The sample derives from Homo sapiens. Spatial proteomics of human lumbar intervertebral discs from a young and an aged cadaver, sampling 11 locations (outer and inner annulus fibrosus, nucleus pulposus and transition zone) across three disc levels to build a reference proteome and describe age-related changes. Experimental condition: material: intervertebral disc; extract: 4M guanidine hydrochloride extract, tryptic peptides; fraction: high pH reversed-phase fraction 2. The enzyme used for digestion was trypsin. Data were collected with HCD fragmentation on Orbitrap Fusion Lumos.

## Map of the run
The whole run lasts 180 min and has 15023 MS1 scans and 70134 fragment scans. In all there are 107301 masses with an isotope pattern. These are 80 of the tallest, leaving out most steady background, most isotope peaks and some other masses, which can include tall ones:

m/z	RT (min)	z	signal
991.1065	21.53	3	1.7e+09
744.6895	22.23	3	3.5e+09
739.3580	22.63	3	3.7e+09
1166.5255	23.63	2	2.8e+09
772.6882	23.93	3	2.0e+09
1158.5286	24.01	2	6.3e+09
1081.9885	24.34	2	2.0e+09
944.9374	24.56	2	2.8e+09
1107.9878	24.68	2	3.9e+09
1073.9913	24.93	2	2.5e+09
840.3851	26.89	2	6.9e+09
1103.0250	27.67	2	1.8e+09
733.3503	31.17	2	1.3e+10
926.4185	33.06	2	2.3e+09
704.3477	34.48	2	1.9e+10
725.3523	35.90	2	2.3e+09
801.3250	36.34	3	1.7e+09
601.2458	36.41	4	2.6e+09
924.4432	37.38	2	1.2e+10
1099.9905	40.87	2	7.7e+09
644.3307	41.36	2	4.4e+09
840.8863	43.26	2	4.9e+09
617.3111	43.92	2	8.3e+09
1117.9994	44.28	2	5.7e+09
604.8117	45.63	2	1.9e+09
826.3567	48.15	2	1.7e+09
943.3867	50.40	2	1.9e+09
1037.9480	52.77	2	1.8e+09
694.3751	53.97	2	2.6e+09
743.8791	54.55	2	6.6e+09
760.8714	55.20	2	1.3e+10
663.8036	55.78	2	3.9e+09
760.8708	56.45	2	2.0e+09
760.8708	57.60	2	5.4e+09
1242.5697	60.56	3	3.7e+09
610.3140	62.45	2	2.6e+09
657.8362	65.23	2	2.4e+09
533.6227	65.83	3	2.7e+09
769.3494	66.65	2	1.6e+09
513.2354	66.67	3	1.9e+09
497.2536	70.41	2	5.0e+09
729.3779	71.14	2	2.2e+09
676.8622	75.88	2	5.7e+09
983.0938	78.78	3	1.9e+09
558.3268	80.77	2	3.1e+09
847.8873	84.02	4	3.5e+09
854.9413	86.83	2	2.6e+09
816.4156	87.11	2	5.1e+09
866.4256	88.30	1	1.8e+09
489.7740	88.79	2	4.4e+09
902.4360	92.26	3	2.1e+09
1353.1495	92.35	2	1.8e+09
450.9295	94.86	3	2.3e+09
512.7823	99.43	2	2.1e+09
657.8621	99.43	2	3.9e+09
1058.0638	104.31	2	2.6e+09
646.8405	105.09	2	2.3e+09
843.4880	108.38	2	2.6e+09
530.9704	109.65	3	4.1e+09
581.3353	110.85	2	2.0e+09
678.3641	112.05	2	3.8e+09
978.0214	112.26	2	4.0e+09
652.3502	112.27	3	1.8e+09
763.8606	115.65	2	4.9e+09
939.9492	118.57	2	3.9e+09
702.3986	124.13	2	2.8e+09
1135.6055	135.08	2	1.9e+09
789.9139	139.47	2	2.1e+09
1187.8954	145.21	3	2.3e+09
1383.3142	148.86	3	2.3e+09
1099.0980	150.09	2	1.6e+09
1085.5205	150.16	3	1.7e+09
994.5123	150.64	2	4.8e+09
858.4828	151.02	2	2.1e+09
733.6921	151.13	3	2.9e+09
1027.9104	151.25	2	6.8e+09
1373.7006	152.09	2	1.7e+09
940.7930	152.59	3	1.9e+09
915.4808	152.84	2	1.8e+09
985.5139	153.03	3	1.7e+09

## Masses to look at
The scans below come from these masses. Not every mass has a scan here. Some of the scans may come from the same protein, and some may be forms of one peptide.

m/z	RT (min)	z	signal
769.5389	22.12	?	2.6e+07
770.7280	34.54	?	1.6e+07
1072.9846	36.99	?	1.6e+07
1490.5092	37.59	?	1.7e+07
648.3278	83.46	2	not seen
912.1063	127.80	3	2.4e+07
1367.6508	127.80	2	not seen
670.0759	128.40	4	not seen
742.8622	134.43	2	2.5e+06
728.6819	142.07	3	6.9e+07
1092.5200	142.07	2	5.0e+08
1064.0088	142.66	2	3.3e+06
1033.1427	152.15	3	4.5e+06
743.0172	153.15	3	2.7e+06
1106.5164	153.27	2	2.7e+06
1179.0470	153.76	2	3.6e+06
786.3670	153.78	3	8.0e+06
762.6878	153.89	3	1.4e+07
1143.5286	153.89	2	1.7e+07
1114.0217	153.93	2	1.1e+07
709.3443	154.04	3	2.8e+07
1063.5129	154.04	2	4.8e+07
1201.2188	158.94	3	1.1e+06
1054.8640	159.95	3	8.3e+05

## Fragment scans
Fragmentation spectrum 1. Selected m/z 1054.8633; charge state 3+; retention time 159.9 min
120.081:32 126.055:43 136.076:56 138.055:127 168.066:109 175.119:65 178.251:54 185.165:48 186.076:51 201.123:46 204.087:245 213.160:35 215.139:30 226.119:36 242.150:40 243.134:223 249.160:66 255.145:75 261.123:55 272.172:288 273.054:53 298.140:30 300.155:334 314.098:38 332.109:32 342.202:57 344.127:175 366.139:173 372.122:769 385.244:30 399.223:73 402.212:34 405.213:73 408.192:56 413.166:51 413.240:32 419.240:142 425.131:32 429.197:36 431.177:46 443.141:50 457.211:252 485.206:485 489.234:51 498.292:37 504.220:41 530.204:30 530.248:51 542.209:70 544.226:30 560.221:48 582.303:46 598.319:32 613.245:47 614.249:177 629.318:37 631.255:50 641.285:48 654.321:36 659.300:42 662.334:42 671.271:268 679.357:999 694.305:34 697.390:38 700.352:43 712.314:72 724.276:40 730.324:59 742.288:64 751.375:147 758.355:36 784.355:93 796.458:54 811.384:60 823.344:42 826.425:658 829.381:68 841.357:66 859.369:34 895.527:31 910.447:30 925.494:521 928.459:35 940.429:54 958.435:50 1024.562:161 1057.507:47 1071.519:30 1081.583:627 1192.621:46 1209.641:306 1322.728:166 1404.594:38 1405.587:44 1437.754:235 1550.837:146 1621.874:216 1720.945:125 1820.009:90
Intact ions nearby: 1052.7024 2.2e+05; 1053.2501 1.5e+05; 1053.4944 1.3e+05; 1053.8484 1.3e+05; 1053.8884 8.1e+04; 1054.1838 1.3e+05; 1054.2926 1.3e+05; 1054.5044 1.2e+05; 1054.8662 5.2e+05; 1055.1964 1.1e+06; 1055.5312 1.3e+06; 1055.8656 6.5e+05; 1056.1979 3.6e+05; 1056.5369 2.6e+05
Match: C[Pyro-carbamidomethyl]EVIEGLEDDTVVVALDLQGVVFPYFPR 0.75 / another sequence or form 0.25
Protein: Hyaluronan and proteoglycan link protein 1 (HAPLN1, P10915), if the peptide is right
Fragment matches: 120.08 is Imm-F | 136.08 is Imm-Y | 175.12 is y1 | 185.17 is int. VI-CO | 201.12 is int. TV | 213.16 is int. VI | 215.14 is int. IE-CO | 242.15 is int. LQ | 243.13 is int. IE | 255.15 is y2-NH3 | 261.12 is int. PY | 272.17 is y2 | 273.05 is b2 | 300.16 is int. IEG | 314.10 is int. DDT-H2O | 332.11 is int. DDT | 342.20 is int. EVI | 344.13 is a3 | 372.12 is b3 | 399.22 is int. VIEG | 402.21 is y3-NH3 | 408.19 is int. FPY | 413.24 is int. IEGL | 419.24 is y3 | 429.20 is int. EGLE | 431.18 is int. DDTV | 457.21 is a4 | 485.21 is b4 | 582.30 is y4 | 614.25 is b5 | 662.33 is y5-NH3 | 671.27 is b6 | 679.36 is y5 | 784.36 is b7 | 826.43 is y6 | 925.49 is y7 | 1024.56 is y8 | 1081.58 is y9 | 1192.62 is y10-NH3 | 1209.64 is y10 | 1322.73 is y11 | 1437.75 is y12 | 1550.84 is y13 | 1621.87 is y14 | 1720.95 is y15 | 1820.01 is y16

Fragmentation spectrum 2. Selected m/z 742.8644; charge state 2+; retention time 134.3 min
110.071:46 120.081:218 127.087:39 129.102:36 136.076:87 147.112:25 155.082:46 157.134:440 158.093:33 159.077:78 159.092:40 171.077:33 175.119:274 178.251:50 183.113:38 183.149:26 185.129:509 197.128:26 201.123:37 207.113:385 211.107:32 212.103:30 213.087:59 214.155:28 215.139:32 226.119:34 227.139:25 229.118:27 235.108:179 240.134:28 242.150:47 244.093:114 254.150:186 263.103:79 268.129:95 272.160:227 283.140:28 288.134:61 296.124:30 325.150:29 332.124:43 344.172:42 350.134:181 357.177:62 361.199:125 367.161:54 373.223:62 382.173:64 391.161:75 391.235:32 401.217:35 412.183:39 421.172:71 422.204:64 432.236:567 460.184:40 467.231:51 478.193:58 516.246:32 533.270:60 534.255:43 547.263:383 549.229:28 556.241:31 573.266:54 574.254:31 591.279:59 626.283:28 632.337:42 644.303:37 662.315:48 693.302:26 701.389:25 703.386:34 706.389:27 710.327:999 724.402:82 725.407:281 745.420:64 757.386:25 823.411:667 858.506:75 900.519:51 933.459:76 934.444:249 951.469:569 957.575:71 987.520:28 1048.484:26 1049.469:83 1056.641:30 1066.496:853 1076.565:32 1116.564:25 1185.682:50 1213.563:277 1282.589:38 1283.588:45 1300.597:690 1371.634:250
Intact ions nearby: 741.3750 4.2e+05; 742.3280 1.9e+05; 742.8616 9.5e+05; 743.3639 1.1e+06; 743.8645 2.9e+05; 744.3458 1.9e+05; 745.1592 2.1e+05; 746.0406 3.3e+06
Match: IASFDQLYDAWR 0.99
Protein: Hyaluronan and proteoglycan link protein 1 (HAPLN1, P10915)
Fragment matches: 120.08 is Imm-F | 136.08 is Imm-Y | 157.13 is a2 | 158.09 is y1-NH3 | 159.08 is int. AS | 159.09 is Imm-W | 175.12 is y1 | 185.13 is b2 | 207.11 is int. SF-CO | 214.16 is int. QL-CO | 235.11 is int. SF | 242.15 is int. QL | 244.09 is int. DQ | 254.15 is b3-H2O | 263.10 is int. FD | 272.16 is b3 | 332.12 is int. SFD-H2O | 344.17 is y2-NH3 | 350.13 is int. SFD | 357.18 is int. DQL | 361.20 is y2 | 391.16 is int. FDQ | 401.22 is b4-H2O | 421.17 is int. ASFD | 432.24 is y3 | 467.23 is y7-H2O++ | 478.19 is int. SFDQ | 516.25 is b5-H2O | 534.26 is b5 | 547.26 is y4 | 644.30 is b6-H2O | 662.32 is b6 | 693.30 is y5-NH3 | 710.33 is y5 | 757.39 is b7-H2O | 823.41 is y6 | 933.46 is y7-H2O | 934.44 is y7-NH3 | 951.47 is y7 | 1048.48 is y8-H2O | 1049.47 is y8-NH3 | 1066.50 is y8 | 1213.56 is y9 | 1282.59 is y10-H2O | 1283.59 is y10-H2O iso1 | 1300.60 is y10 | 1371.63 is y11

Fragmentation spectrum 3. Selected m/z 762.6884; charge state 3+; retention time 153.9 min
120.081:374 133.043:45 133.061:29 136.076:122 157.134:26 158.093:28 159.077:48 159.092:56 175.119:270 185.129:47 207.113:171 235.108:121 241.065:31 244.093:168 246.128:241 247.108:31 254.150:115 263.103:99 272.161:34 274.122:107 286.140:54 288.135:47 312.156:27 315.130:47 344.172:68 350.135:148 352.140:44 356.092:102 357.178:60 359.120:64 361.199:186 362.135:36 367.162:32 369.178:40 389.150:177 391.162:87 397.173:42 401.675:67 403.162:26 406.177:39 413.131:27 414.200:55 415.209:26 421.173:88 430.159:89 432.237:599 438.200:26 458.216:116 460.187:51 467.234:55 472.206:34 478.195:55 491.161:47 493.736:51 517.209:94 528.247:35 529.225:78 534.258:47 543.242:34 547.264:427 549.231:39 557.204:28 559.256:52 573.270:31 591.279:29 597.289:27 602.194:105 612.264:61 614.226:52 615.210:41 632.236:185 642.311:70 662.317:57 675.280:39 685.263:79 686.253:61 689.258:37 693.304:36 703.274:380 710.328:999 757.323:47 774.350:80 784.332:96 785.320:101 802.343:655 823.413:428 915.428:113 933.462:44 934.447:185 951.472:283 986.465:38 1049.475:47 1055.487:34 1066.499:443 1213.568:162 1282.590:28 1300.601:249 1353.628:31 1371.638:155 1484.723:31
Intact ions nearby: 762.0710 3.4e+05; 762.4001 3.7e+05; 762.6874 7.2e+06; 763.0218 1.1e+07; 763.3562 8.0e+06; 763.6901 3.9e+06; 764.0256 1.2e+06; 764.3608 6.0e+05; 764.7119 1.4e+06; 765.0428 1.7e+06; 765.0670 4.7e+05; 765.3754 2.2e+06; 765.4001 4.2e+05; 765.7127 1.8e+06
Against scan 2, the neutral mass is about 801.33 Da heavier. The peaks in common include scan 2's y4, y5, y6, y7, y8, y9, y10 and y11. Moved by the same mass: scan 2's b2 to 986.47 (b9 here).
Match: C[Carbamidomethyl]LDQDAVIASFDQLYDAWR 0.99
Protein: Hyaluronan and proteoglycan link protein 1 (HAPLN1, P10915)
Fragment matches: 120.08 is Imm-F | 133.04 is a1 | 136.08 is Imm-Y | 157.13 is int. IA-CO | 158.09 is y1-NH3 | 159.08 is int. AS | 159.09 is Imm-W | 175.12 is y1 | 185.13 is int. IA | 207.11 is int. SF-CO | 235.11 is int. SF | 244.09 is int. DQ | 246.13 is a2 | 254.15 is int. IAS-H2O | 263.10 is int. FD | 272.16 is int. IAS | 274.12 is b2 | 286.14 is int. DAV | 315.13 is int. QDA | 344.17 is y2-NH3 | 350.14 is int. SFD | 357.18 is int. LDQ | 359.12 is int. DQD | 361.20 is y2 | 389.15 is b3 | 391.16 is int. FDQ | 414.20 is int. QDAV | 415.21 is y3-NH3 | 421.17 is int. ASFD | 430.16 is int. DQDA | 432.24 is y3 | 467.23 is y7-H2O++ | 472.21 is int. LDQD | 478.20 is int. SFDQ | 517.21 is b4 | 547.26 is y4 | 614.23 is b5-H2O | 615.21 is b5-NH3 | 632.24 is b5 | 675.28 is a6 | 685.26 is b6-H2O | 686.25 is b6-NH3 | 693.30 is y5-NH3 | 703.27 is b6 | 710.33 is y5 | 774.35 is a7 | 784.33 is b7-H2O | 785.32 is b7-NH3 | 802.34 is b7 | 823.41 is y6 | 915.43 is b8 | 933.46 is y7-H2O | 934.45 is y7-NH3 | 951.47 is y7 | 986.47 is b9 | 1049.48 is y8-NH3 | 1055.49 is b10-H2O | 1066.50 is y8 | 1213.57 is y9 | 1282.59 is y10-H2O | 1300.60 is y10 | 1353.63 is y11-H2O | 1371.64 is y11 | 1484.72 is y12

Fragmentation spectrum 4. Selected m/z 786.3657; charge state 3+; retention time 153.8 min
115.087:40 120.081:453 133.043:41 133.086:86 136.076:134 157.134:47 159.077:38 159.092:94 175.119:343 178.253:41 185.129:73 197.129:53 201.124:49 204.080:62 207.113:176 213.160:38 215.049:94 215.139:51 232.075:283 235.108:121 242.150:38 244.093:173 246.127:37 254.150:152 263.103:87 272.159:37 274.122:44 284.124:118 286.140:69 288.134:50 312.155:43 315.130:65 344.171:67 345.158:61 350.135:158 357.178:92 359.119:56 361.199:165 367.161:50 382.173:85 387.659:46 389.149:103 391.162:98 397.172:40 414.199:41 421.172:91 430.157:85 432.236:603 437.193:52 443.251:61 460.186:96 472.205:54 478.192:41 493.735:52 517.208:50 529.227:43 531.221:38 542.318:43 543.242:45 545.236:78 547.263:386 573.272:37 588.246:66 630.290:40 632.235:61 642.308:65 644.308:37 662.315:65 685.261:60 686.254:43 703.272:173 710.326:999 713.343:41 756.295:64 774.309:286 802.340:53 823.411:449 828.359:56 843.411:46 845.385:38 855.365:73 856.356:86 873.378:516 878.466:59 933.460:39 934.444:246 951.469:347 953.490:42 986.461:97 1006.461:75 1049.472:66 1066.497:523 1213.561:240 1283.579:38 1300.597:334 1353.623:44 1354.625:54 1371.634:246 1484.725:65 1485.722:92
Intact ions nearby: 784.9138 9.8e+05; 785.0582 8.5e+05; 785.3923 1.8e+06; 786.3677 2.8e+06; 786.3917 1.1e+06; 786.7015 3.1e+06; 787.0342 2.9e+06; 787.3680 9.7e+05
Compared with scan 3, this peptide measures about 71.03 Da heavier. Shared peaks include that scan's y5, y6, y7, y8, y9, y10, y11 and y12. Moved by the same mass: that scan's b2 to 345.16 (b3 here), b3 to 460.19 (b4 here), b4 to 588.25 (b5 here), b5 to 703.27 (b6 here), b6 to 774.31 (b7 here).
Match: AC[Carbamidomethyl]LDQDAVIASFDQLYDAWR 0.99
Protein: Hyaluronan and proteoglycan link protein 1 (HAPLN1, P10915)
Fragment matches: 120.08 is Imm-F | 133.04 is Imm-C(cam) | 136.08 is Imm-Y | 157.13 is int. IA-CO | 159.08 is int. AS | 159.09 is Imm-W | 175.12 is y1 | 185.13 is int. IA | 204.08 is a2 | 207.11 is int. SF-CO | 213.16 is int. VI | 232.08 is b2 | 235.11 is int. SF | 242.15 is int. QL | 244.09 is int. DQ | 246.13 is int. C[Carbamidomethyl]L-CO | 254.15 is int. IAS-H2O | 263.10 is int. FD | 272.16 is int. IAS | 274.12 is int. C[Carbamidomethyl]L | 286.14 is int. DAV | 315.13 is int. QDA | 344.17 is y2-NH3 | 345.16 is b3 | 350.14 is int. SFD | 357.18 is int. LDQ | 359.12 is int. DQD | 361.20 is y2 | 389.15 is int. C[Carbamidomethyl]LD | 391.16 is int. FDQ | 414.20 is int. QDAV | 421.17 is int. ASFD | 430.16 is int. DQDA | 432.24 is y3 | 460.19 is b4 | 472.21 is int. LDQD | 478.19 is int. SFDQ | 517.21 is int. C[Carbamidomethyl]LDQ | 547.26 is y4 | 588.25 is b5 | 685.26 is b6-H2O | 703.27 is b6 | 710.33 is y5 | 756.30 is b7-H2O | 774.31 is b7 | 823.41 is y6 | 845.39 is a8 | 855.37 is b8-H2O | 856.36 is b8-NH3 | 873.38 is b8 | 933.46 is y7-H2O | 934.44 is y7-NH3 | 951.47 is y7 | 986.46 is b9 | 1049.47 is y8-NH3 | 1066.50 is y8 | 1213.56 is y9 | 1283.58 is y10-NH3 | 1300.60 is y10 | 1353.62 is y11-H2O | 1354.63 is y11-H2O iso1 | 1371.63 is y11 | 1484.73 is y12 | 1485.72 is y12 iso1

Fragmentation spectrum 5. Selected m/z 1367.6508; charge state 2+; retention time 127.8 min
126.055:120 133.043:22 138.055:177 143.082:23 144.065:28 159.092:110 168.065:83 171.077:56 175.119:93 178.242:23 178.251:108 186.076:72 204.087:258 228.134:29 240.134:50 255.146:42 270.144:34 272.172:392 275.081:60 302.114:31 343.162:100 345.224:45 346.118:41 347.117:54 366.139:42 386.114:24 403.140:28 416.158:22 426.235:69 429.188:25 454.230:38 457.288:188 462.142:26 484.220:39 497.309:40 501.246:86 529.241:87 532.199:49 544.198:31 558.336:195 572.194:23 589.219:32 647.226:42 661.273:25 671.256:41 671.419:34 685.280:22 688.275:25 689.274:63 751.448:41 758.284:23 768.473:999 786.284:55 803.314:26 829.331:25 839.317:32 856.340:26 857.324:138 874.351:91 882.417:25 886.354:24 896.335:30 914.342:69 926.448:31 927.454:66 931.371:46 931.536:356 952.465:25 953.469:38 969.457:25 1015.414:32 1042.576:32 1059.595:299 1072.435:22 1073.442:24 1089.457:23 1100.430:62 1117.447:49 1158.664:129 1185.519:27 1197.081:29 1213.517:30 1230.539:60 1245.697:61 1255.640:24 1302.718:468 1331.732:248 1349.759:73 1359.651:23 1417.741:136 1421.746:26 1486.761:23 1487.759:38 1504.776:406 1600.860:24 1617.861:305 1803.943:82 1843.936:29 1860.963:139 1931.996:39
Match: GGLDWC[Carbamidomethyl]NAGWLSDGSVQYPITK[Carbamidomethyl]PR 0.90
Protein: Hyaluronan and proteoglycan link protein 1 (HAPLN1, P10915)
Fragment matches: 133.04 is Imm-C(cam) | 159.09 is Imm-W | 175.12 is y1 | 228.13 is b3 | 255.15 is y2-NH3 | 272.17 is y2 | 275.08 is int. C[Carbamidomethyl]N | 302.11 is int. DW | 343.16 is b4 | 346.12 is int. C[Carbamidomethyl]NA | 347.12 is int. WC[Carbamidomethyl] | 403.14 is int. C[Carbamidomethyl]NAG | 429.19 is int. NAGW | 457.29 is y3 | 462.14 is int. DWC[Carbamidomethyl] | 497.31 is int. PITK[Carbamidomethyl] | 501.25 is a5 | 529.24 is b5 | 532.20 is int. WC[Carbamidomethyl]NA | 558.34 is y4 | 661.27 is a6 | 671.26 is b6-H2O | 671.42 is y5 | 689.27 is b6 | 751.45 is y6-NH3 | 768.47 is y6 | 786.28 is b7-NH3 | 803.31 is b7 | 856.34 is b8-H2O | 857.32 is b8-NH3 | 874.35 is b8 | 914.34 is b9-NH3 | 931.37 is b9 | 931.54 is y7 | 1042.58 is y8-NH3 | 1059.60 is y8 | 1089.46 is a10 | 1100.43 is b10-NH3 | 1117.45 is b10 | 1158.66 is y9 | 1213.52 is b11-NH3 | 1230.54 is b11 | 1245.70 is y10 | 1302.72 is y11 | 1417.74 is y12 | 1486.76 is y13-H2O | 1487.76 is y13-NH3 | 1504.78 is y13 | 1617.86 is y14 | 1803.94 is y15 | 1843.94 is y16-NH3 | 1860.96 is y16 | 1932.00 is y17

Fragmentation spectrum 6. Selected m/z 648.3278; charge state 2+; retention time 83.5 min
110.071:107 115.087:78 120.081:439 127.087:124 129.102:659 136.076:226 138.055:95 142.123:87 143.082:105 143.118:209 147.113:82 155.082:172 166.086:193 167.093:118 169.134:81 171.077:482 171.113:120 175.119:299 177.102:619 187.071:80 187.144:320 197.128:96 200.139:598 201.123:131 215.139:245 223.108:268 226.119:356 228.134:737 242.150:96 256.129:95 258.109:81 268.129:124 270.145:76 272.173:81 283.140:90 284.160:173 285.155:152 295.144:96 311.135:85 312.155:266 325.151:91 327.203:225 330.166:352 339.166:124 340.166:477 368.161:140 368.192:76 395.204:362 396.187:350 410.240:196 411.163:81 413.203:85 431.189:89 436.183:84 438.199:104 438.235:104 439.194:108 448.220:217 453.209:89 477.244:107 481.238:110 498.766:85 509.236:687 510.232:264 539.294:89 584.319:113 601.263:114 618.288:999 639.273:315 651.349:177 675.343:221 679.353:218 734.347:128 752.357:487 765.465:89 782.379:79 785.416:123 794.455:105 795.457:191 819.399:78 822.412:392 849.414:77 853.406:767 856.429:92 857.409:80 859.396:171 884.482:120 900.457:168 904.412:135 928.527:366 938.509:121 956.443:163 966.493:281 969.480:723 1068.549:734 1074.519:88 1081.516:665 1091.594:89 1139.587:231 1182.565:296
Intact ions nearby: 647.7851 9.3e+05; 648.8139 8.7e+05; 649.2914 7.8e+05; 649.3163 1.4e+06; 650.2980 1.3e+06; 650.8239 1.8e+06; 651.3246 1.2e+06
Match: ITDLTLEDYGR 0.99
Protein: Hyaluronan and proteoglycan link protein 1 (HAPLN1, P10915)
Fragment matches: 136.08 is Imm-Y | 175.12 is y1 | 187.14 is a2 | 197.13 is b2-H2O | 215.14 is b2 | 311.14 is y5-H2O++ | 312.16 is b3-H2O | 330.17 is b3 | 395.20 is y3 | 510.23 is y4 | 639.27 is y5 | 734.35 is y6-H2O | 752.36 is y6 | 853.41 is y7 | 966.49 is y8 | 1081.52 is y9 | 1182.57 is y10

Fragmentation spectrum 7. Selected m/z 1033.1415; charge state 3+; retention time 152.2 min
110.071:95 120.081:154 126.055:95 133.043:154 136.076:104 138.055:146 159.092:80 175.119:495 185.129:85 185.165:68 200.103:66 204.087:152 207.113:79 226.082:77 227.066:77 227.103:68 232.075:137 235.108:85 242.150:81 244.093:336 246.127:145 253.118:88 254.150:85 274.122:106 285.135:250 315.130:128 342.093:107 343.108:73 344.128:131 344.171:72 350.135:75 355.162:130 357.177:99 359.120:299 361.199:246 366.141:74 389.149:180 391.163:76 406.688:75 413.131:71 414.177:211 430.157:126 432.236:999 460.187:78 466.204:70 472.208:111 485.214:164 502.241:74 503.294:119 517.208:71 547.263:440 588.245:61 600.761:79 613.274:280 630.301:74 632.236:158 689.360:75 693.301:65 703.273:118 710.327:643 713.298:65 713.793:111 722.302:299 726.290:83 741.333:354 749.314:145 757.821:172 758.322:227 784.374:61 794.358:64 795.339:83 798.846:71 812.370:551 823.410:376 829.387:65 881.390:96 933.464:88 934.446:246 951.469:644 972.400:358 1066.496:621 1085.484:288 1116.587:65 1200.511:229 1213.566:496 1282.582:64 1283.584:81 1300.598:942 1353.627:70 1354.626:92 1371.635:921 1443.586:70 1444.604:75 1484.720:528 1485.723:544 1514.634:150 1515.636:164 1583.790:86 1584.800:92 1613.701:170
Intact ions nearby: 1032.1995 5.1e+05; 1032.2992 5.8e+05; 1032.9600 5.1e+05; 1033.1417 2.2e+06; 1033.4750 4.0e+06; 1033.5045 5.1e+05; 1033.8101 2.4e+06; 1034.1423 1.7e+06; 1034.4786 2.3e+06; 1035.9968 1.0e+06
Compared with scan 4, the neutral mass is about 740.33 Da heavier. Shared peaks include scan 4's y5, y6, y7, y8, y9, y10, y11 and y12. Shifted by that mass: that scan's b2 to 972.40 (b8 here), b3 to 1085.48 (b9 here), b4 to 1200.51 (b10 here), b6 to 1443.59 (b12 here), b7 to 1514.63 (b13 here).
Match: FHEAQQAC[Carbamidomethyl]LDQDAVIASFDQLYDAWR 0.99
Protein: Hyaluronan and proteoglycan link protein 1 (HAPLN1, P10915)
Fragment matches: 110.07 is Imm-H | 120.08 is Imm-F | 133.04 is Imm-C(cam) | 136.08 is Imm-Y | 159.09 is Imm-W | 175.12 is y1 | 185.13 is int. IA | 200.10 is int. AQ | 207.11 is int. SF-CO | 232.08 is int. AC[Carbamidomethyl] | 235.11 is int. SF | 242.15 is int. QL | 244.09 is int. DQ | 246.13 is int. C[Carbamidomethyl]L-CO | 274.12 is int. C[Carbamidomethyl]L | 285.14 is b2 | 315.13 is int. QDA | 344.17 is y2-NH3 | 350.14 is int. SFD | 357.18 is int. LDQ | 359.12 is int. DQD | 361.20 is y2 | 389.15 is int. C[Carbamidomethyl]LD | 391.16 is int. FDQ | 406.69 is b7++ | 414.18 is b3 | 430.16 is int. DQDA | 432.24 is y3 | 460.19 is int. AC[Carbamidomethyl]LD | 466.20 is int. HEAQ | 472.21 is int. LDQD | 485.21 is b4 | 517.21 is int. C[Carbamidomethyl]LDQ | 547.26 is y4 | 600.76 is b10++ | 613.27 is b5 | 693.30 is y5-NH3 | 710.33 is y5 | 713.30 is b12-H2O++ | 713.79 is b12-NH3++ | 722.30 is b12++ | 741.33 is b6 | 749.31 is b13-NH3++ | 757.82 is b13++ | 758.32 is b13++ iso1 | 784.37 is a7 | 794.36 is b7-H2O | 795.34 is b7-NH3 | 798.85 is b14-NH3++ | 812.37 is b7 | 823.41 is y6 | 933.46 is y7-H2O | 934.45 is y7-NH3 | 951.47 is y7 | 972.40 is b8 | 1066.50 is y8 | 1085.48 is b9 | 1200.51 is b10 | 1213.57 is y9 | 1282.58 is y10-H2O | 1283.58 is y10-H2O iso1 | 1300.60 is y10 | 1353.63 is y11-H2O | 1354.63 is y11-H2O iso1 | 1371.64 is y11 | 1443.59 is b12 | 1484.72 is y12 | 1485.72 is y12 iso1 | 1514.63 is b13 | 1515.64 is b13 iso1 | 1583.79 is y13 | 1584.80 is y13 iso1 | 1613.70 is b14

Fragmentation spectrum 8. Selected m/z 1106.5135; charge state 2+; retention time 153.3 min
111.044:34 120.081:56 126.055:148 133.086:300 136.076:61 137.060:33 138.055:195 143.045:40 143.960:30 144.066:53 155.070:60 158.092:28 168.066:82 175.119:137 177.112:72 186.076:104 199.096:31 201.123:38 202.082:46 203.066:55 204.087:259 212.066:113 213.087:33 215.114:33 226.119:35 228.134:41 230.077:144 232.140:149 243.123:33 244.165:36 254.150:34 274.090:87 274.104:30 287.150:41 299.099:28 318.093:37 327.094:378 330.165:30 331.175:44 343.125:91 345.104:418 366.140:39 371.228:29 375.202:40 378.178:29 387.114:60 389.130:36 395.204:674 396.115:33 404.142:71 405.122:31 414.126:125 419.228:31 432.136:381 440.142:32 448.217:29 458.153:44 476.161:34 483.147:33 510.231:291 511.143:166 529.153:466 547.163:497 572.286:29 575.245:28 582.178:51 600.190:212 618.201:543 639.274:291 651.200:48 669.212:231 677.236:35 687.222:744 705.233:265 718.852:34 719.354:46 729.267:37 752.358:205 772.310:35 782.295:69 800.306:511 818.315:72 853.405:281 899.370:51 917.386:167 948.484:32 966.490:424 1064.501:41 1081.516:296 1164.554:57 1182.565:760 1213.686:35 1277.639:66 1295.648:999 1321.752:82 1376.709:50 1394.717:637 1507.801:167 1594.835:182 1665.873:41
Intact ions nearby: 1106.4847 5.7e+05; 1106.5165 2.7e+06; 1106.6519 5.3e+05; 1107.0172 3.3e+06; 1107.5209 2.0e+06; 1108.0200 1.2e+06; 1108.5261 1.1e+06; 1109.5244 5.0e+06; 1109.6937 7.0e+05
Relative to scan 6, this peptide measures about 916.37 Da heavier. Recurring here: scan 6's y3, y4, y5, y6, y7, y8, y9 and y10.
Match: [Formyl]-GGSDSDASLVITDLTLEDYGR 0.90
Protein: Hyaluronan and proteoglycan link protein 1 (HAPLN1, P10915)
Fragment matches: 136.08 is Imm-Y | 143.05 is b2 | 158.09 is y1-NH3 | 175.12 is y1 | 201.12 is int. SL | 202.08 is a3 | 203.07 is int. SD | 212.07 is b3-H2O | 215.11 is y2-NH3 | 230.08 is b3 | 232.14 is y2 | 274.10 is int. SDA | 318.09 is int. DSD | 327.09 is b4-H2O | 330.17 is int. ITD | 345.10 is b4 | 371.23 is int. ASLV | 378.18 is y3-NH3 | 389.13 is int. DSDA | 395.20 is y3 | 404.14 is a5 | 405.12 is int. SDSD | 414.13 is b5-H2O | 432.14 is b5 | 510.23 is y4 | 529.15 is b6-H2O | 547.16 is b6 | 600.19 is b7-H2O | 618.20 is b7 | 639.27 is y5 | 677.24 is a8 | 687.22 is b8-H2O | 705.23 is b8 | 752.36 is y6 | 800.31 is b9-H2O | 818.32 is b9 | 853.41 is y7 | 899.37 is b10-H2O | 917.39 is b10 | 948.48 is y8-H2O | 966.49 is y8 | 1081.52 is y9 | 1164.55 is y10-H2O | 1182.57 is y10 | 1277.64 is y11-H2O | 1295.65 is y11 | 1376.71 is y12-H2O | 1394.72 is y12 | 1507.80 is y13 | 1594.84 is y14 | 1665.87 is y15

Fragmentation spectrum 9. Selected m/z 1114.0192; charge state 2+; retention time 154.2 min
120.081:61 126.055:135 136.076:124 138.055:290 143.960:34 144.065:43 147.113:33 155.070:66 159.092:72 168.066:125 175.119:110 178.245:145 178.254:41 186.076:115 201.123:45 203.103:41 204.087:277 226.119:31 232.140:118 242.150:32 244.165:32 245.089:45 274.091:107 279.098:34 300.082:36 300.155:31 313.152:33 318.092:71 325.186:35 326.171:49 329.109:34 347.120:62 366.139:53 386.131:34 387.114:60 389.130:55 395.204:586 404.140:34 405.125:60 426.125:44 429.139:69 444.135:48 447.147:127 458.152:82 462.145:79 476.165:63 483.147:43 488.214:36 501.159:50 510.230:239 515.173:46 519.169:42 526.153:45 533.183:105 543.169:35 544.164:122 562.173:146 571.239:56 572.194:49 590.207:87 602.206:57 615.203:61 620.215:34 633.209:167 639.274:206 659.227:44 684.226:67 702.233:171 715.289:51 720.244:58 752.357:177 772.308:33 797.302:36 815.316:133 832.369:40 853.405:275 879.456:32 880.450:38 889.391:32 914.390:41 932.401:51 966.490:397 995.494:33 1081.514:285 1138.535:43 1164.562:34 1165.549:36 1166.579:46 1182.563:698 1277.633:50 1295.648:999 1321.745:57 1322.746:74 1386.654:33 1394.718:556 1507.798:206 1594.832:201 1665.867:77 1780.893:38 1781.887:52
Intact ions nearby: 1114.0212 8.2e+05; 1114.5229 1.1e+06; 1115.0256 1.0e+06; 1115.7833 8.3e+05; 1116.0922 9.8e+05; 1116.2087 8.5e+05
Compared with scan 8, this peptide measures about 15.01 Da heavier. Shared peaks include that scan's y8, y9, y10, y11, y12, y13, y14 and y15. Shifted by that mass: that scan's b3 to 245.09, b5 to 447.15, b6 to 562.17, b7 to 633.21, b8 to 720.24.
Match: [Carbamyl]-GGSDSDASLVITDLTLEDYGR 0.75 / another sequence or form 0.25
Protein: Hyaluronan and proteoglycan link protein 1 (HAPLN1, P10915), if the peptide is right
Fragment matches: 136.08 is Imm-Y | 175.12 is y1 | 201.12 is int. SL | 232.14 is y2 | 245.09 is b3 | 279.10 is int. DY | 300.08 is int. DSD-H2O | 318.09 is int. DSD | 347.12 is int. GSDS | 389.13 is int. DSDA | 395.20 is y3 | 405.13 is int. SDSD | 429.14 is b5-H2O | 447.15 is b5 | 510.23 is y4 | 544.16 is b6-H2O | 562.17 is b6 | 615.20 is b7-H2O | 633.21 is b7 | 639.27 is y5 | 702.23 is b8-H2O | 720.24 is b8 | 752.36 is y6 | 815.32 is b9-H2O | 853.41 is y7 | 914.39 is b10-H2O | 932.40 is b10 | 966.49 is y8 | 1081.51 is y9 | 1164.56 is y10-H2O | 1182.56 is y10 | 1277.63 is y11-H2O | 1295.65 is y11 | 1394.72 is y12 | 1507.80 is y13 | 1594.83 is y14 | 1665.87 is y15 | 1780.89 is y16 | 1781.89 is y16 iso1

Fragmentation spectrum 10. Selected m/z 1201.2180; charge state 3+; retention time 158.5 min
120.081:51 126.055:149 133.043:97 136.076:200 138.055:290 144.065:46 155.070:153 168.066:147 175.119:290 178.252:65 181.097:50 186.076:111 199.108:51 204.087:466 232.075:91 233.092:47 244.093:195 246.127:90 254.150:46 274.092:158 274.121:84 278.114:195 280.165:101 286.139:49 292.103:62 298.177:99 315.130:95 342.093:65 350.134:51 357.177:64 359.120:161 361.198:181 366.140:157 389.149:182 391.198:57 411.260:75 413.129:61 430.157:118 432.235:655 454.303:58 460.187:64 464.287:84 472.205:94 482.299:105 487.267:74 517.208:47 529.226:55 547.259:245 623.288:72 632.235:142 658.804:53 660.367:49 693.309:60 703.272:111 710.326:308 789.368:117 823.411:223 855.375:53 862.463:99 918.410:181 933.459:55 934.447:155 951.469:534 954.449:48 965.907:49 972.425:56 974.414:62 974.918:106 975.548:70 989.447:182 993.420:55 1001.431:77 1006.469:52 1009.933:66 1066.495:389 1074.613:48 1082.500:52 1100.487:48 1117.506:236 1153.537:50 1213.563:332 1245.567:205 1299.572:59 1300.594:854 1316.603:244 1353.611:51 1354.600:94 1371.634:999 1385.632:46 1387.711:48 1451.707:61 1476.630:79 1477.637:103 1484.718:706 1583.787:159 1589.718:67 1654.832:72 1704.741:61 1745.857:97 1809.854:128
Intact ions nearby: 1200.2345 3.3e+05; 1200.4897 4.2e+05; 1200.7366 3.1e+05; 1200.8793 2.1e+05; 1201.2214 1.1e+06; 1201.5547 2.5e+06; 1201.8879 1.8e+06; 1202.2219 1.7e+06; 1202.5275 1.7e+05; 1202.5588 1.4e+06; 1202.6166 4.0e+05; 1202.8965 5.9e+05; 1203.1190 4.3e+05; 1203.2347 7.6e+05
Compared with scan 7, the neutral mass is about 504.23 Da heavier. Shared peaks include that scan's y6, y7, y8, y9, y10, y11, y12 and y13. Shifted by that mass: scan 7's b2 to 789.37 (b6 here), b3 to 918.41 (b7 here), b4 to 989.45 (b8 here), b5 to 1117.51 (b9 here), b6 to 1245.57 (b10 here).
Match: YNLNFHEAQQAC[Carbamidomethyl]LDQDAVIASFDQLYDAWR 0.99
Protein: Hyaluronan and proteoglycan link protein 1 (HAPLN1, P10915)
Fragment matches: 120.08 is Imm-F | 133.04 is Imm-C(cam) | 136.08 is Imm-Y | 175.12 is y1 | 232.08 is int. AC[Carbamidomethyl] | 244.09 is int. DQ | 246.13 is int. C[Carbamidomethyl]L-CO | 274.12 is int. C[Carbamidomethyl]L | 278.11 is b2 | 286.14 is int. DAV | 315.13 is int. QDA | 350.13 is int. SFD | 357.18 is int. LDQ | 359.12 is int. DQD | 361.20 is y2 | 389.15 is int. C[Carbamidomethyl]LD | 391.20 is b3 | 430.16 is int. DQDA | 432.24 is y3 | 460.19 is int. AC[Carbamidomethyl]LD | 472.21 is int. LDQD | 517.21 is int. C[Carbamidomethyl]LDQ | 547.26 is y4 | 623.29 is b10++ | 658.80 is b11++ | 710.33 is y5 | 789.37 is b6 | 823.41 is y6 | 918.41 is b7 | 933.46 is y7-H2O | 934.45 is y7-NH3 | 951.47 is y7 | 965.91 is b16-NH3++ | 972.43 is b8-NH3 | 974.41 is b16++ | 974.92 is b16++ iso1 | 989.45 is b8 | 1001.43 is b17-NH3++ | 1009.93 is b17++ | 1066.50 is y8 | 1100.49 is b9-NH3 | 1117.51 is b9 | 1213.56 is y9 | 1245.57 is b10 | 1299.57 is b11-NH3 | 1300.59 is y10 | 1316.60 is b11 | 1353.61 is y11-H2O | 1354.60 is y11-NH3 | 1371.63 is y11 | 1476.63 is b12 | 1477.64 is b12 iso1 | 1484.72 is y12 | 1583.79 is y13 | 1589.72 is b13 | 1654.83 is y14 | 1704.74 is b14

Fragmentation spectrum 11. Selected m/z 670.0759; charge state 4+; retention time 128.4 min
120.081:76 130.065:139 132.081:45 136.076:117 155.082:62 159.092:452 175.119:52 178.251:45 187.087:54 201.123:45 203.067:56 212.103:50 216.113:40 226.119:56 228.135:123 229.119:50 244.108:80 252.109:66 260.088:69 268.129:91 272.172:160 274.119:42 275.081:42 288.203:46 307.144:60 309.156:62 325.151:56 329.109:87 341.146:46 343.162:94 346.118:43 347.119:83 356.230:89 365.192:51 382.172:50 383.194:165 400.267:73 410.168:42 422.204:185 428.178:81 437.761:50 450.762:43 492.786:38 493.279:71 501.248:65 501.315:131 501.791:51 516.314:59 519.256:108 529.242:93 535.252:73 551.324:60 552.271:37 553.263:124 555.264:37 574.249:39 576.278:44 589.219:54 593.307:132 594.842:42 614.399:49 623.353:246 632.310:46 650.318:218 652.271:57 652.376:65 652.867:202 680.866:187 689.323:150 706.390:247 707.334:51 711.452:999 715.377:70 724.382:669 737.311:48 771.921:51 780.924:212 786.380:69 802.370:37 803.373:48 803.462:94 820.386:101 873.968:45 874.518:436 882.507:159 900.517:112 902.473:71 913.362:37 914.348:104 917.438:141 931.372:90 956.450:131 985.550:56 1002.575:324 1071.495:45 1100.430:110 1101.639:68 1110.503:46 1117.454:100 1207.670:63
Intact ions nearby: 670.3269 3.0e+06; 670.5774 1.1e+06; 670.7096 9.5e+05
Compared with scan 5, this peptide measures about 57.01 Da lighter. Recurring here: that scan's b3, b4, b5, b9, b10, y1 and y2. Shifted by that mass: that scan's y3 to 400.27, y4 to 501.32, y5 to 614.40, y6 to 711.45, y7 to 874.52.
Match: GGLDWC[Carbamidomethyl]NAGWLSDGSVQYPITKPR 0.99
Protein: Hyaluronan and proteoglycan link protein 1 (HAPLN1, P10915)
Fragment matches: 136.08 is Imm-Y | 159.09 is Imm-W | 175.12 is y1 | 201.12 is int. LS | 203.07 is int. SD | 216.11 is int. GW-CO | 228.14 is b3 | 229.12 is int. LD | 244.11 is int. GW | 260.09 is int. SDG | 272.17 is y2 | 275.08 is int. C[Carbamidomethyl]N | 325.15 is b4-H2O | 343.16 is b4 | 346.12 is int. C[Carbamidomethyl]NA | 347.12 is int. WC[Carbamidomethyl] | 356.23 is y6++ | 400.27 is y3 | 437.76 is y7++ | 492.79 is y8-H2O++ | 493.28 is y8-NH3++ | 501.25 is a5 | 501.32 is y4 | 501.79 is y8++ | 529.24 is b5 | 551.32 is y9++ | 594.84 is y10++ | 614.40 is y5 | 623.35 is y11++ | 680.87 is y12++ | 711.45 is y6 | 715.38 is y13-H2O++ | 724.38 is y13++ | 771.92 is y14-H2O++ | 780.92 is y14++ | 873.97 is y15++ | 874.52 is y7 | 902.47 is y16++ | 913.36 is b9-H2O | 914.35 is b9-NH3 | 931.37 is b9 | 985.55 is y8-NH3 | 1002.58 is y8 | 1100.43 is b10-NH3 | 1101.64 is y9 | 1117.45 is b10

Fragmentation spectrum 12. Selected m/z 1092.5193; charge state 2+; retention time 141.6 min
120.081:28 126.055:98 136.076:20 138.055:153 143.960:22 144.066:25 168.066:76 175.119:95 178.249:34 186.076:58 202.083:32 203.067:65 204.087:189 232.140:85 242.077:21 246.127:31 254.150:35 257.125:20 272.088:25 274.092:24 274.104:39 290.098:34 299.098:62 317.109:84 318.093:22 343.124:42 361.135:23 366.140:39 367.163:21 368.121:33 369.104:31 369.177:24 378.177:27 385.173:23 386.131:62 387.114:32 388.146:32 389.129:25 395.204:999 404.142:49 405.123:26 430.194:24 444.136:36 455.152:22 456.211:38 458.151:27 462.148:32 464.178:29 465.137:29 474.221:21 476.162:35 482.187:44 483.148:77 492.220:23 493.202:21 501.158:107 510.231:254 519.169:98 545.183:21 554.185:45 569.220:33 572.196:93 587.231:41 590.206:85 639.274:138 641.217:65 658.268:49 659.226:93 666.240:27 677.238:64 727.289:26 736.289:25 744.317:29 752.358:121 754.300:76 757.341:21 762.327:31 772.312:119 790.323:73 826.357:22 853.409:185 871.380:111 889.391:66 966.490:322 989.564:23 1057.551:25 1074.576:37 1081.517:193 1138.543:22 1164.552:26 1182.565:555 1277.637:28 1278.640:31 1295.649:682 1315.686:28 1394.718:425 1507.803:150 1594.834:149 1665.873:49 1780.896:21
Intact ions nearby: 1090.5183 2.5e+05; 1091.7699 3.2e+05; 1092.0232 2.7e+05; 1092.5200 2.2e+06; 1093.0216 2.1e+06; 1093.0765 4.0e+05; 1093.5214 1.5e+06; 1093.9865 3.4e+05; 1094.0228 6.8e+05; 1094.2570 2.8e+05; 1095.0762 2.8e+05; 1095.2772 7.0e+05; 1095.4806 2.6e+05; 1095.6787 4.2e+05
Against scan 8, this peptide measures about 27.99 Da lighter. Recurring here: that scan's y8, y9, y10, y11, y12, y13, y14 and y15. Shifted by that mass: that scan's b3 to 202.08, b4 to 317.11, b5 to 404.14, b6 to 519.17, b7 to 590.21.
Match: GGSDSDASLVITDLTLEDYGR 0.99
Protein: Hyaluronan and proteoglycan link protein 1 (HAPLN1, P10915)
Fragment matches: 136.08 is Imm-Y | 175.12 is y1 | 202.08 is b3 | 203.07 is int. SD | 232.14 is y2 | 272.09 is int. SDS-H2O | 274.10 is int. SDA | 290.10 is int. SDS | 299.10 is b4-H2O | 317.11 is b4 | 318.09 is int. DSD | 361.14 is int. SDAS | 378.18 is y3-NH3 | 386.13 is b5-H2O | 389.13 is int. DSDA | 395.20 is y3 | 404.14 is b5 | 405.12 is int. SDSD | 492.22 is y4-H2O | 493.20 is y4-NH3 | 501.16 is b6-H2O | 510.23 is y4 | 519.17 is b6 | 572.20 is b7-H2O | 590.21 is b7 | 639.27 is y5 | 659.23 is b8-H2O | 677.24 is b8 | 752.36 is y6 | 762.33 is a9 | 772.31 is b9-H2O | 790.32 is b9 | 853.41 is y7 | 871.38 is b10-H2O | 889.39 is b10 | 966.49 is y8 | 1081.52 is y9 | 1164.55 is y10-H2O | 1182.57 is y10 | 1277.64 is y11-H2O | 1278.64 is y11-H2O iso1 | 1295.65 is y11 | 1394.72 is y12 | 1507.80 is y13 | 1594.83 is y14 | 1665.87 is y15 | 1780.90 is y16

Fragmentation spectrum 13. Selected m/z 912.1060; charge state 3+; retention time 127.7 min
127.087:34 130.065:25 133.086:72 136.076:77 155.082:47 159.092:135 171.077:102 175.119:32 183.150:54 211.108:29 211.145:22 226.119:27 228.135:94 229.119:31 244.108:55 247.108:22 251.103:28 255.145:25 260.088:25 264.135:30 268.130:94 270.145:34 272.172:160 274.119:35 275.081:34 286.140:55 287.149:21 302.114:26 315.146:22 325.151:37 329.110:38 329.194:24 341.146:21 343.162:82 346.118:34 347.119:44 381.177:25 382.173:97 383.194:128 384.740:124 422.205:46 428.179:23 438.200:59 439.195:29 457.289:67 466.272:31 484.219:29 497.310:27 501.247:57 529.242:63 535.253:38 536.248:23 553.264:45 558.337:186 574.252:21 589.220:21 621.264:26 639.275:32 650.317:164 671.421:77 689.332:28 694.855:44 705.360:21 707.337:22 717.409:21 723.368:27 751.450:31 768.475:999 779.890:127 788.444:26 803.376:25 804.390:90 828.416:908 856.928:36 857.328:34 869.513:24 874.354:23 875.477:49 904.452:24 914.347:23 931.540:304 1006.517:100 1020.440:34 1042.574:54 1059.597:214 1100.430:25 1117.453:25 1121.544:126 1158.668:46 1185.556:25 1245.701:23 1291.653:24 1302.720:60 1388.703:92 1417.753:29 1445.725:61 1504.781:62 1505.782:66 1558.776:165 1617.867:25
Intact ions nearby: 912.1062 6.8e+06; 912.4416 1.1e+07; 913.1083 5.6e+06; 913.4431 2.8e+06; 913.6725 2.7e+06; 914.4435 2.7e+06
The same neutral mass as scan 5, in a different charge state and at about the same time. The peaks in common include that scan's y7, y8, y9, y10, y11, y12, y13 and y14.
Match: GGLDWC[Carbamidomethyl]NAGWLSDGSVQYPITK[Carbamidomethyl]PR 0.75 / another sequence or form 0.25
Protein: Hyaluronan and proteoglycan link protein 1 (HAPLN1, P10915), if the peptide is right
Fragment matches: 136.08 is Imm-Y | 159.09 is Imm-W | 175.12 is y1 | 183.15 is int. PI-CO | 211.15 is int. PI | 228.14 is b3 | 229.12 is int. LD | 244.11 is int. GW | 255.15 is y2-NH3 | 260.09 is int. SDG | 272.17 is y2 | 274.12 is int. DW-CO | 275.08 is int. C[Carbamidomethyl]N | 286.14 is int. GLD | 302.11 is int. DW | 315.15 is int. AGW | 325.15 is b4-H2O | 343.16 is b4 | 346.12 is int. C[Carbamidomethyl]NA | 347.12 is int. WC[Carbamidomethyl] | 384.74 is y6++ | 457.29 is y3 | 466.27 is y7++ | 497.31 is int. PITK[Carbamidomethyl] | 501.25 is a5 | 529.24 is b5 | 558.34 is y4 | 671.42 is y5 | 751.45 is y6-NH3 | 768.48 is y6 | 857.33 is b8-NH3 | 874.35 is b8 | 914.35 is b9-NH3 | 931.54 is y7 | 1042.57 is y8-NH3 | 1059.60 is y8 | 1100.43 is b10-NH3 | 1117.45 is b10 | 1158.67 is y9 | 1245.70 is y10 | 1302.72 is y11 | 1417.75 is y12 | 1504.78 is y13 | 1505.78 is y13 iso1 | 1617.87 is y14

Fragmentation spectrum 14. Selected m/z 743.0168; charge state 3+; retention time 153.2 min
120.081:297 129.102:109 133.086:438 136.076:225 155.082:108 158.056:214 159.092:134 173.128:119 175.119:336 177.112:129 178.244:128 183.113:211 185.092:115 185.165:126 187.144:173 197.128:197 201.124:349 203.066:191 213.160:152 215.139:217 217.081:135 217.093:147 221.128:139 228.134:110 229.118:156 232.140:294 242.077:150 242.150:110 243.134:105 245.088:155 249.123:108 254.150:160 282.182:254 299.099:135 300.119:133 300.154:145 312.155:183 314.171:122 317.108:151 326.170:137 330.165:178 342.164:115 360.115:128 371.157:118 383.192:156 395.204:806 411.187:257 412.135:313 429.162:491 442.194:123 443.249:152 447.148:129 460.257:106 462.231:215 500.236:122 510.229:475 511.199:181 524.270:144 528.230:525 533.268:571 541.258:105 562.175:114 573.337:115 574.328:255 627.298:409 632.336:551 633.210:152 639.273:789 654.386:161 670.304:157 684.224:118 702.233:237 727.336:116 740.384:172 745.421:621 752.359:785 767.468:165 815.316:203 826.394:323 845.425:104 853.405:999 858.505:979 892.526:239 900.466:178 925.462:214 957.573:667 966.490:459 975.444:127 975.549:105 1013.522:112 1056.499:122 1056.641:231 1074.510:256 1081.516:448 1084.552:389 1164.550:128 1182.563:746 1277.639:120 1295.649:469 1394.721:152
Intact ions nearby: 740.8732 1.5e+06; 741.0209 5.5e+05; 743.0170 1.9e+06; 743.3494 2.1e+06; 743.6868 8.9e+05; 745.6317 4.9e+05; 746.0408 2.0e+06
Relative to scan 12, the neutral mass is about 43.00 Da heavier. Recurring here: that scan's y5, y6, y7, y8, y9, y10, y11 and y12. Shifted by that mass: that scan's b3 to 245.09, b4 to 360.12, b5 to 447.15, b6 to 562.18, b7 to 633.21.
Match: [Carbamyl]-GGSDSDASLVITDLTLEDYGR 0.80 / another sequence or form 0.20
Protein: Hyaluronan and proteoglycan link protein 1 (HAPLN1, P10915), if the peptide is right
Fragment matches: 136.08 is Imm-Y | 158.06 is b2 | 175.12 is y1 | 217.09 is a3 | 232.14 is y2 | 245.09 is b3 | 312.16 is int. ITD-H2O | 330.17 is int. ITD | 360.12 is b4 | 395.20 is y3 | 443.25 is int. ITDL | 447.15 is b5 | 510.23 is y4 | 541.26 is y9++ | 562.18 is b6 | 633.21 is b7 | 639.27 is y5 | 702.23 is b8-H2O | 752.36 is y6 | 815.32 is b9-H2O | 853.41 is y7 | 925.46 is y17-H2O++ | 966.49 is y8 | 1081.52 is y9 | 1164.55 is y10-H2O | 1182.56 is y10 | 1277.64 is y11-H2O | 1295.65 is y11 | 1394.72 is y12

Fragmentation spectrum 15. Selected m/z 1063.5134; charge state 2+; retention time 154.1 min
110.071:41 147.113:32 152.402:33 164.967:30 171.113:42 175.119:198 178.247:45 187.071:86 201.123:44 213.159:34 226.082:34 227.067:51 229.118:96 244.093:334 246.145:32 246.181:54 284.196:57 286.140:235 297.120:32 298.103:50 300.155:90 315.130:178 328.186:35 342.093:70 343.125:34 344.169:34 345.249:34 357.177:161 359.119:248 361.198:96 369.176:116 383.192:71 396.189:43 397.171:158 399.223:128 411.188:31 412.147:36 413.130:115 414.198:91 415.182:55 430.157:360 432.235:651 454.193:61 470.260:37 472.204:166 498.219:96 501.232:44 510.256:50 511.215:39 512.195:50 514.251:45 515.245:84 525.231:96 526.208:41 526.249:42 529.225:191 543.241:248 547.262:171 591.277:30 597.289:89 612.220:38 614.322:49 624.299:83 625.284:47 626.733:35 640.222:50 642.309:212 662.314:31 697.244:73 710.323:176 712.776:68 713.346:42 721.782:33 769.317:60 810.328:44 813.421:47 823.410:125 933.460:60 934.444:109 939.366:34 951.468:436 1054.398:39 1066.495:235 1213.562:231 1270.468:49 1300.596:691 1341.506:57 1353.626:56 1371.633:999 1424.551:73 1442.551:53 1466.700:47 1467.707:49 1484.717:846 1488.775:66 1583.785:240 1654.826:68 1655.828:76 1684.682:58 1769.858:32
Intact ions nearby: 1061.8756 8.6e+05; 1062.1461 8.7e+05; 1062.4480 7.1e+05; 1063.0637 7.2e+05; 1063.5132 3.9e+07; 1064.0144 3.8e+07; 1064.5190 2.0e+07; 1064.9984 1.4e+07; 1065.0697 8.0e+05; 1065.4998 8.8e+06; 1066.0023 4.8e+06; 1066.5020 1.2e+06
Compared with scan 3, this peptide measures about 160.03 Da lighter. Shared peaks include that scan's y5, y6, y7, y8, y9, y10, y11 and y12. Shifted by that mass: scan 3's b3 to 229.12 (b2 here), b4 to 357.18 (b3 here), b5 to 472.20 (b4 here), b6 to 543.24 (b5 here), b7 to 642.31 (b6 here).
Match: LDQDAVIASFDQLYDAWR 0.99
Protein: Hyaluronan and proteoglycan link protein 1 (HAPLN1, P10915)
Fragment matches: 171.11 is int. AV | 175.12 is y1 | 187.07 is int. DA | 201.12 is a2 | 213.16 is int. VI | 229.12 is b2 | 244.09 is int. DQ | 284.20 is int. AVI | 286.14 is int. DAV | 315.13 is int. QDA | 344.17 is y2-NH3 | 357.18 is b3 | 359.12 is int. DQD | 361.20 is y2 | 399.22 is int. DAVI | 414.20 is int. QDAV | 430.16 is int. DQDA | 432.24 is y3 | 454.19 is b4-H2O | 472.20 is b4 | 515.25 is a5 | 525.23 is b5-H2O | 543.24 is b5 | 547.26 is y4 | 624.30 is b6-H2O | 625.28 is b6-NH3 | 642.31 is b6 | 710.32 is y5 | 823.41 is y6 | 933.46 is y7-H2O | 934.44 is y7-NH3 | 951.47 is y7 | 1066.50 is y8 | 1213.56 is y9 | 1300.60 is y10 | 1353.63 is y11-H2O | 1371.63 is y11 | 1466.70 is y12-H2O | 1467.71 is y12-H2O iso1 | 1484.72 is y12 | 1583.79 is y13 | 1654.83 is y14 | 1655.83 is y14 iso1 | 1769.86 is y15

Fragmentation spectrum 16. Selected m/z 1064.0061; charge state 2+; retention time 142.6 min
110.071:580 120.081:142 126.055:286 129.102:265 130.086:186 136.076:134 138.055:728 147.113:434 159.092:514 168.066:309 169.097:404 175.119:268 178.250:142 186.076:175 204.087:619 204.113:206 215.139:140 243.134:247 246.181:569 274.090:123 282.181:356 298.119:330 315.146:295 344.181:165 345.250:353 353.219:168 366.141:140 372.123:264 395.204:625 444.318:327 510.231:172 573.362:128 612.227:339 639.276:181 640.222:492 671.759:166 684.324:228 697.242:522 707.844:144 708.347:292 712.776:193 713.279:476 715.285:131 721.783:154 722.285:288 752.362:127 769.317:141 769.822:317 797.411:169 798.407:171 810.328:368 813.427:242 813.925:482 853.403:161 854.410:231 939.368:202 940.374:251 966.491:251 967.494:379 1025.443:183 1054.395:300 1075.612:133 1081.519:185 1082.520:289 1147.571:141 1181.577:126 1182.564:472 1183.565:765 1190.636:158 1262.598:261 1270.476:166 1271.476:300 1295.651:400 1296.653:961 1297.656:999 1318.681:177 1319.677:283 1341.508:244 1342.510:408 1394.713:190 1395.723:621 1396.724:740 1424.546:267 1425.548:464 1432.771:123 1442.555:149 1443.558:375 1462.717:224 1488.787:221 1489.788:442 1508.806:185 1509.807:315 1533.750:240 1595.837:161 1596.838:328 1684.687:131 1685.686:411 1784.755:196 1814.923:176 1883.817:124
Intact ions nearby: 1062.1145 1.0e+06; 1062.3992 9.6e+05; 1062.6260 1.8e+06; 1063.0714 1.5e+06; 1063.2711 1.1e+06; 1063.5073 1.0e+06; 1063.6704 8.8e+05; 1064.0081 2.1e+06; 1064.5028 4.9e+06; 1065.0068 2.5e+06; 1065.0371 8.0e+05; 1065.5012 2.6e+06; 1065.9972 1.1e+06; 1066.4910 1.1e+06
Against scan 12, this peptide measures about 57.03 Da lighter. Recurring here: scan 12's y5, y6, y7, y8, y9, y10, y11 and y12.
Match: GSDSDASLVITDLTLEDYGR 0.90
Protein: Hyaluronan and proteoglycan link protein 1 (HAPLN1, P10915)
Fragment matches: 136.08 is Imm-Y | 175.12 is y1 | 395.20 is y3 | 510.23 is y4 | 639.28 is y5 | 715.29 is b8-H2O | 752.36 is y6 | 853.40 is y7 | 966.49 is y8 | 1081.52 is y9 | 1182.56 is y10 | 1295.65 is y11 | 1394.71 is y12 | 1489.79 is y13-H2O

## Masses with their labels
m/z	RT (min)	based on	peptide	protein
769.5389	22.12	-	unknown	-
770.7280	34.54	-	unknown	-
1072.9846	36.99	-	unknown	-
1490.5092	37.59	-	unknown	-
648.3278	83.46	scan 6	ITDLTLEDYGR	HAPLN1
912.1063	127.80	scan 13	GGLDWC[Carbamidomethyl]NAGWLSDGSVQYPITK[Carbamidomethyl]PR (uncertain)	HAPLN1, if the peptide is right
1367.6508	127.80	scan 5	GGLDWC[Carbamidomethyl]NAGWLSDGSVQYPITK[Carbamidomethyl]PR	HAPLN1
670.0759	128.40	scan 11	GGLDWC[Carbamidomethyl]NAGWLSDGSVQYPITKPR	HAPLN1
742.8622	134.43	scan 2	IASFDQLYDAWR	HAPLN1
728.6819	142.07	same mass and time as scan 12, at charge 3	GGSDSDASLVITDLTLEDYGR	HAPLN1
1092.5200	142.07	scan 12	GGSDSDASLVITDLTLEDYGR	HAPLN1
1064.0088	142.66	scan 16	GSDSDASLVITDLTLEDYGR	HAPLN1
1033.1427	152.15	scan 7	FHEAQQAC[Carbamidomethyl]LDQDAVIASFDQLYDAWR	HAPLN1
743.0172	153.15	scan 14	[Carbamyl]-GGSDSDASLVITDLTLEDYGR (uncertain)	HAPLN1, if the peptide is right
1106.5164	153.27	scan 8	[Formyl]-GGSDSDASLVITDLTLEDYGR	HAPLN1
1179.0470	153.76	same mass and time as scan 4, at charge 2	AC[Carbamidomethyl]LDQDAVIASFDQLYDAWR	HAPLN1
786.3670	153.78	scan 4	AC[Carbamidomethyl]LDQDAVIASFDQLYDAWR	HAPLN1
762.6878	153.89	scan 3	C[Carbamidomethyl]LDQDAVIASFDQLYDAWR	HAPLN1
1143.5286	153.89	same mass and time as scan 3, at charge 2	C[Carbamidomethyl]LDQDAVIASFDQLYDAWR	HAPLN1
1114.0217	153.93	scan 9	[Carbamyl]-GGSDSDASLVITDLTLEDYGR (uncertain)	HAPLN1, if the peptide is right
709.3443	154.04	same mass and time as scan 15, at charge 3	LDQDAVIASFDQLYDAWR	HAPLN1
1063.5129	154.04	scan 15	LDQDAVIASFDQLYDAWR	HAPLN1
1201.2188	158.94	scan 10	YNLNFHEAQQAC[Carbamidomethyl]LDQDAVIASFDQLYDAWR	HAPLN1
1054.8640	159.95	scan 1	C[Pyro-carbamidomethyl]EVIEGLEDDTVVVALDLQGVVFPYFPR (uncertain)	HAPLN1, if the peptide is right

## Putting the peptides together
- Scans 2, 3, 4, 5, 6, 7, 8, 10, 11, 12, 15 and 16: 10 peptides of Hyaluronan and proteoglycan link protein 1 (HAPLN1, P10915). These scans cover residues 116-136 and 170-223 of its 354 residues. Scans 1, 9, 13 and 14 may belong here too.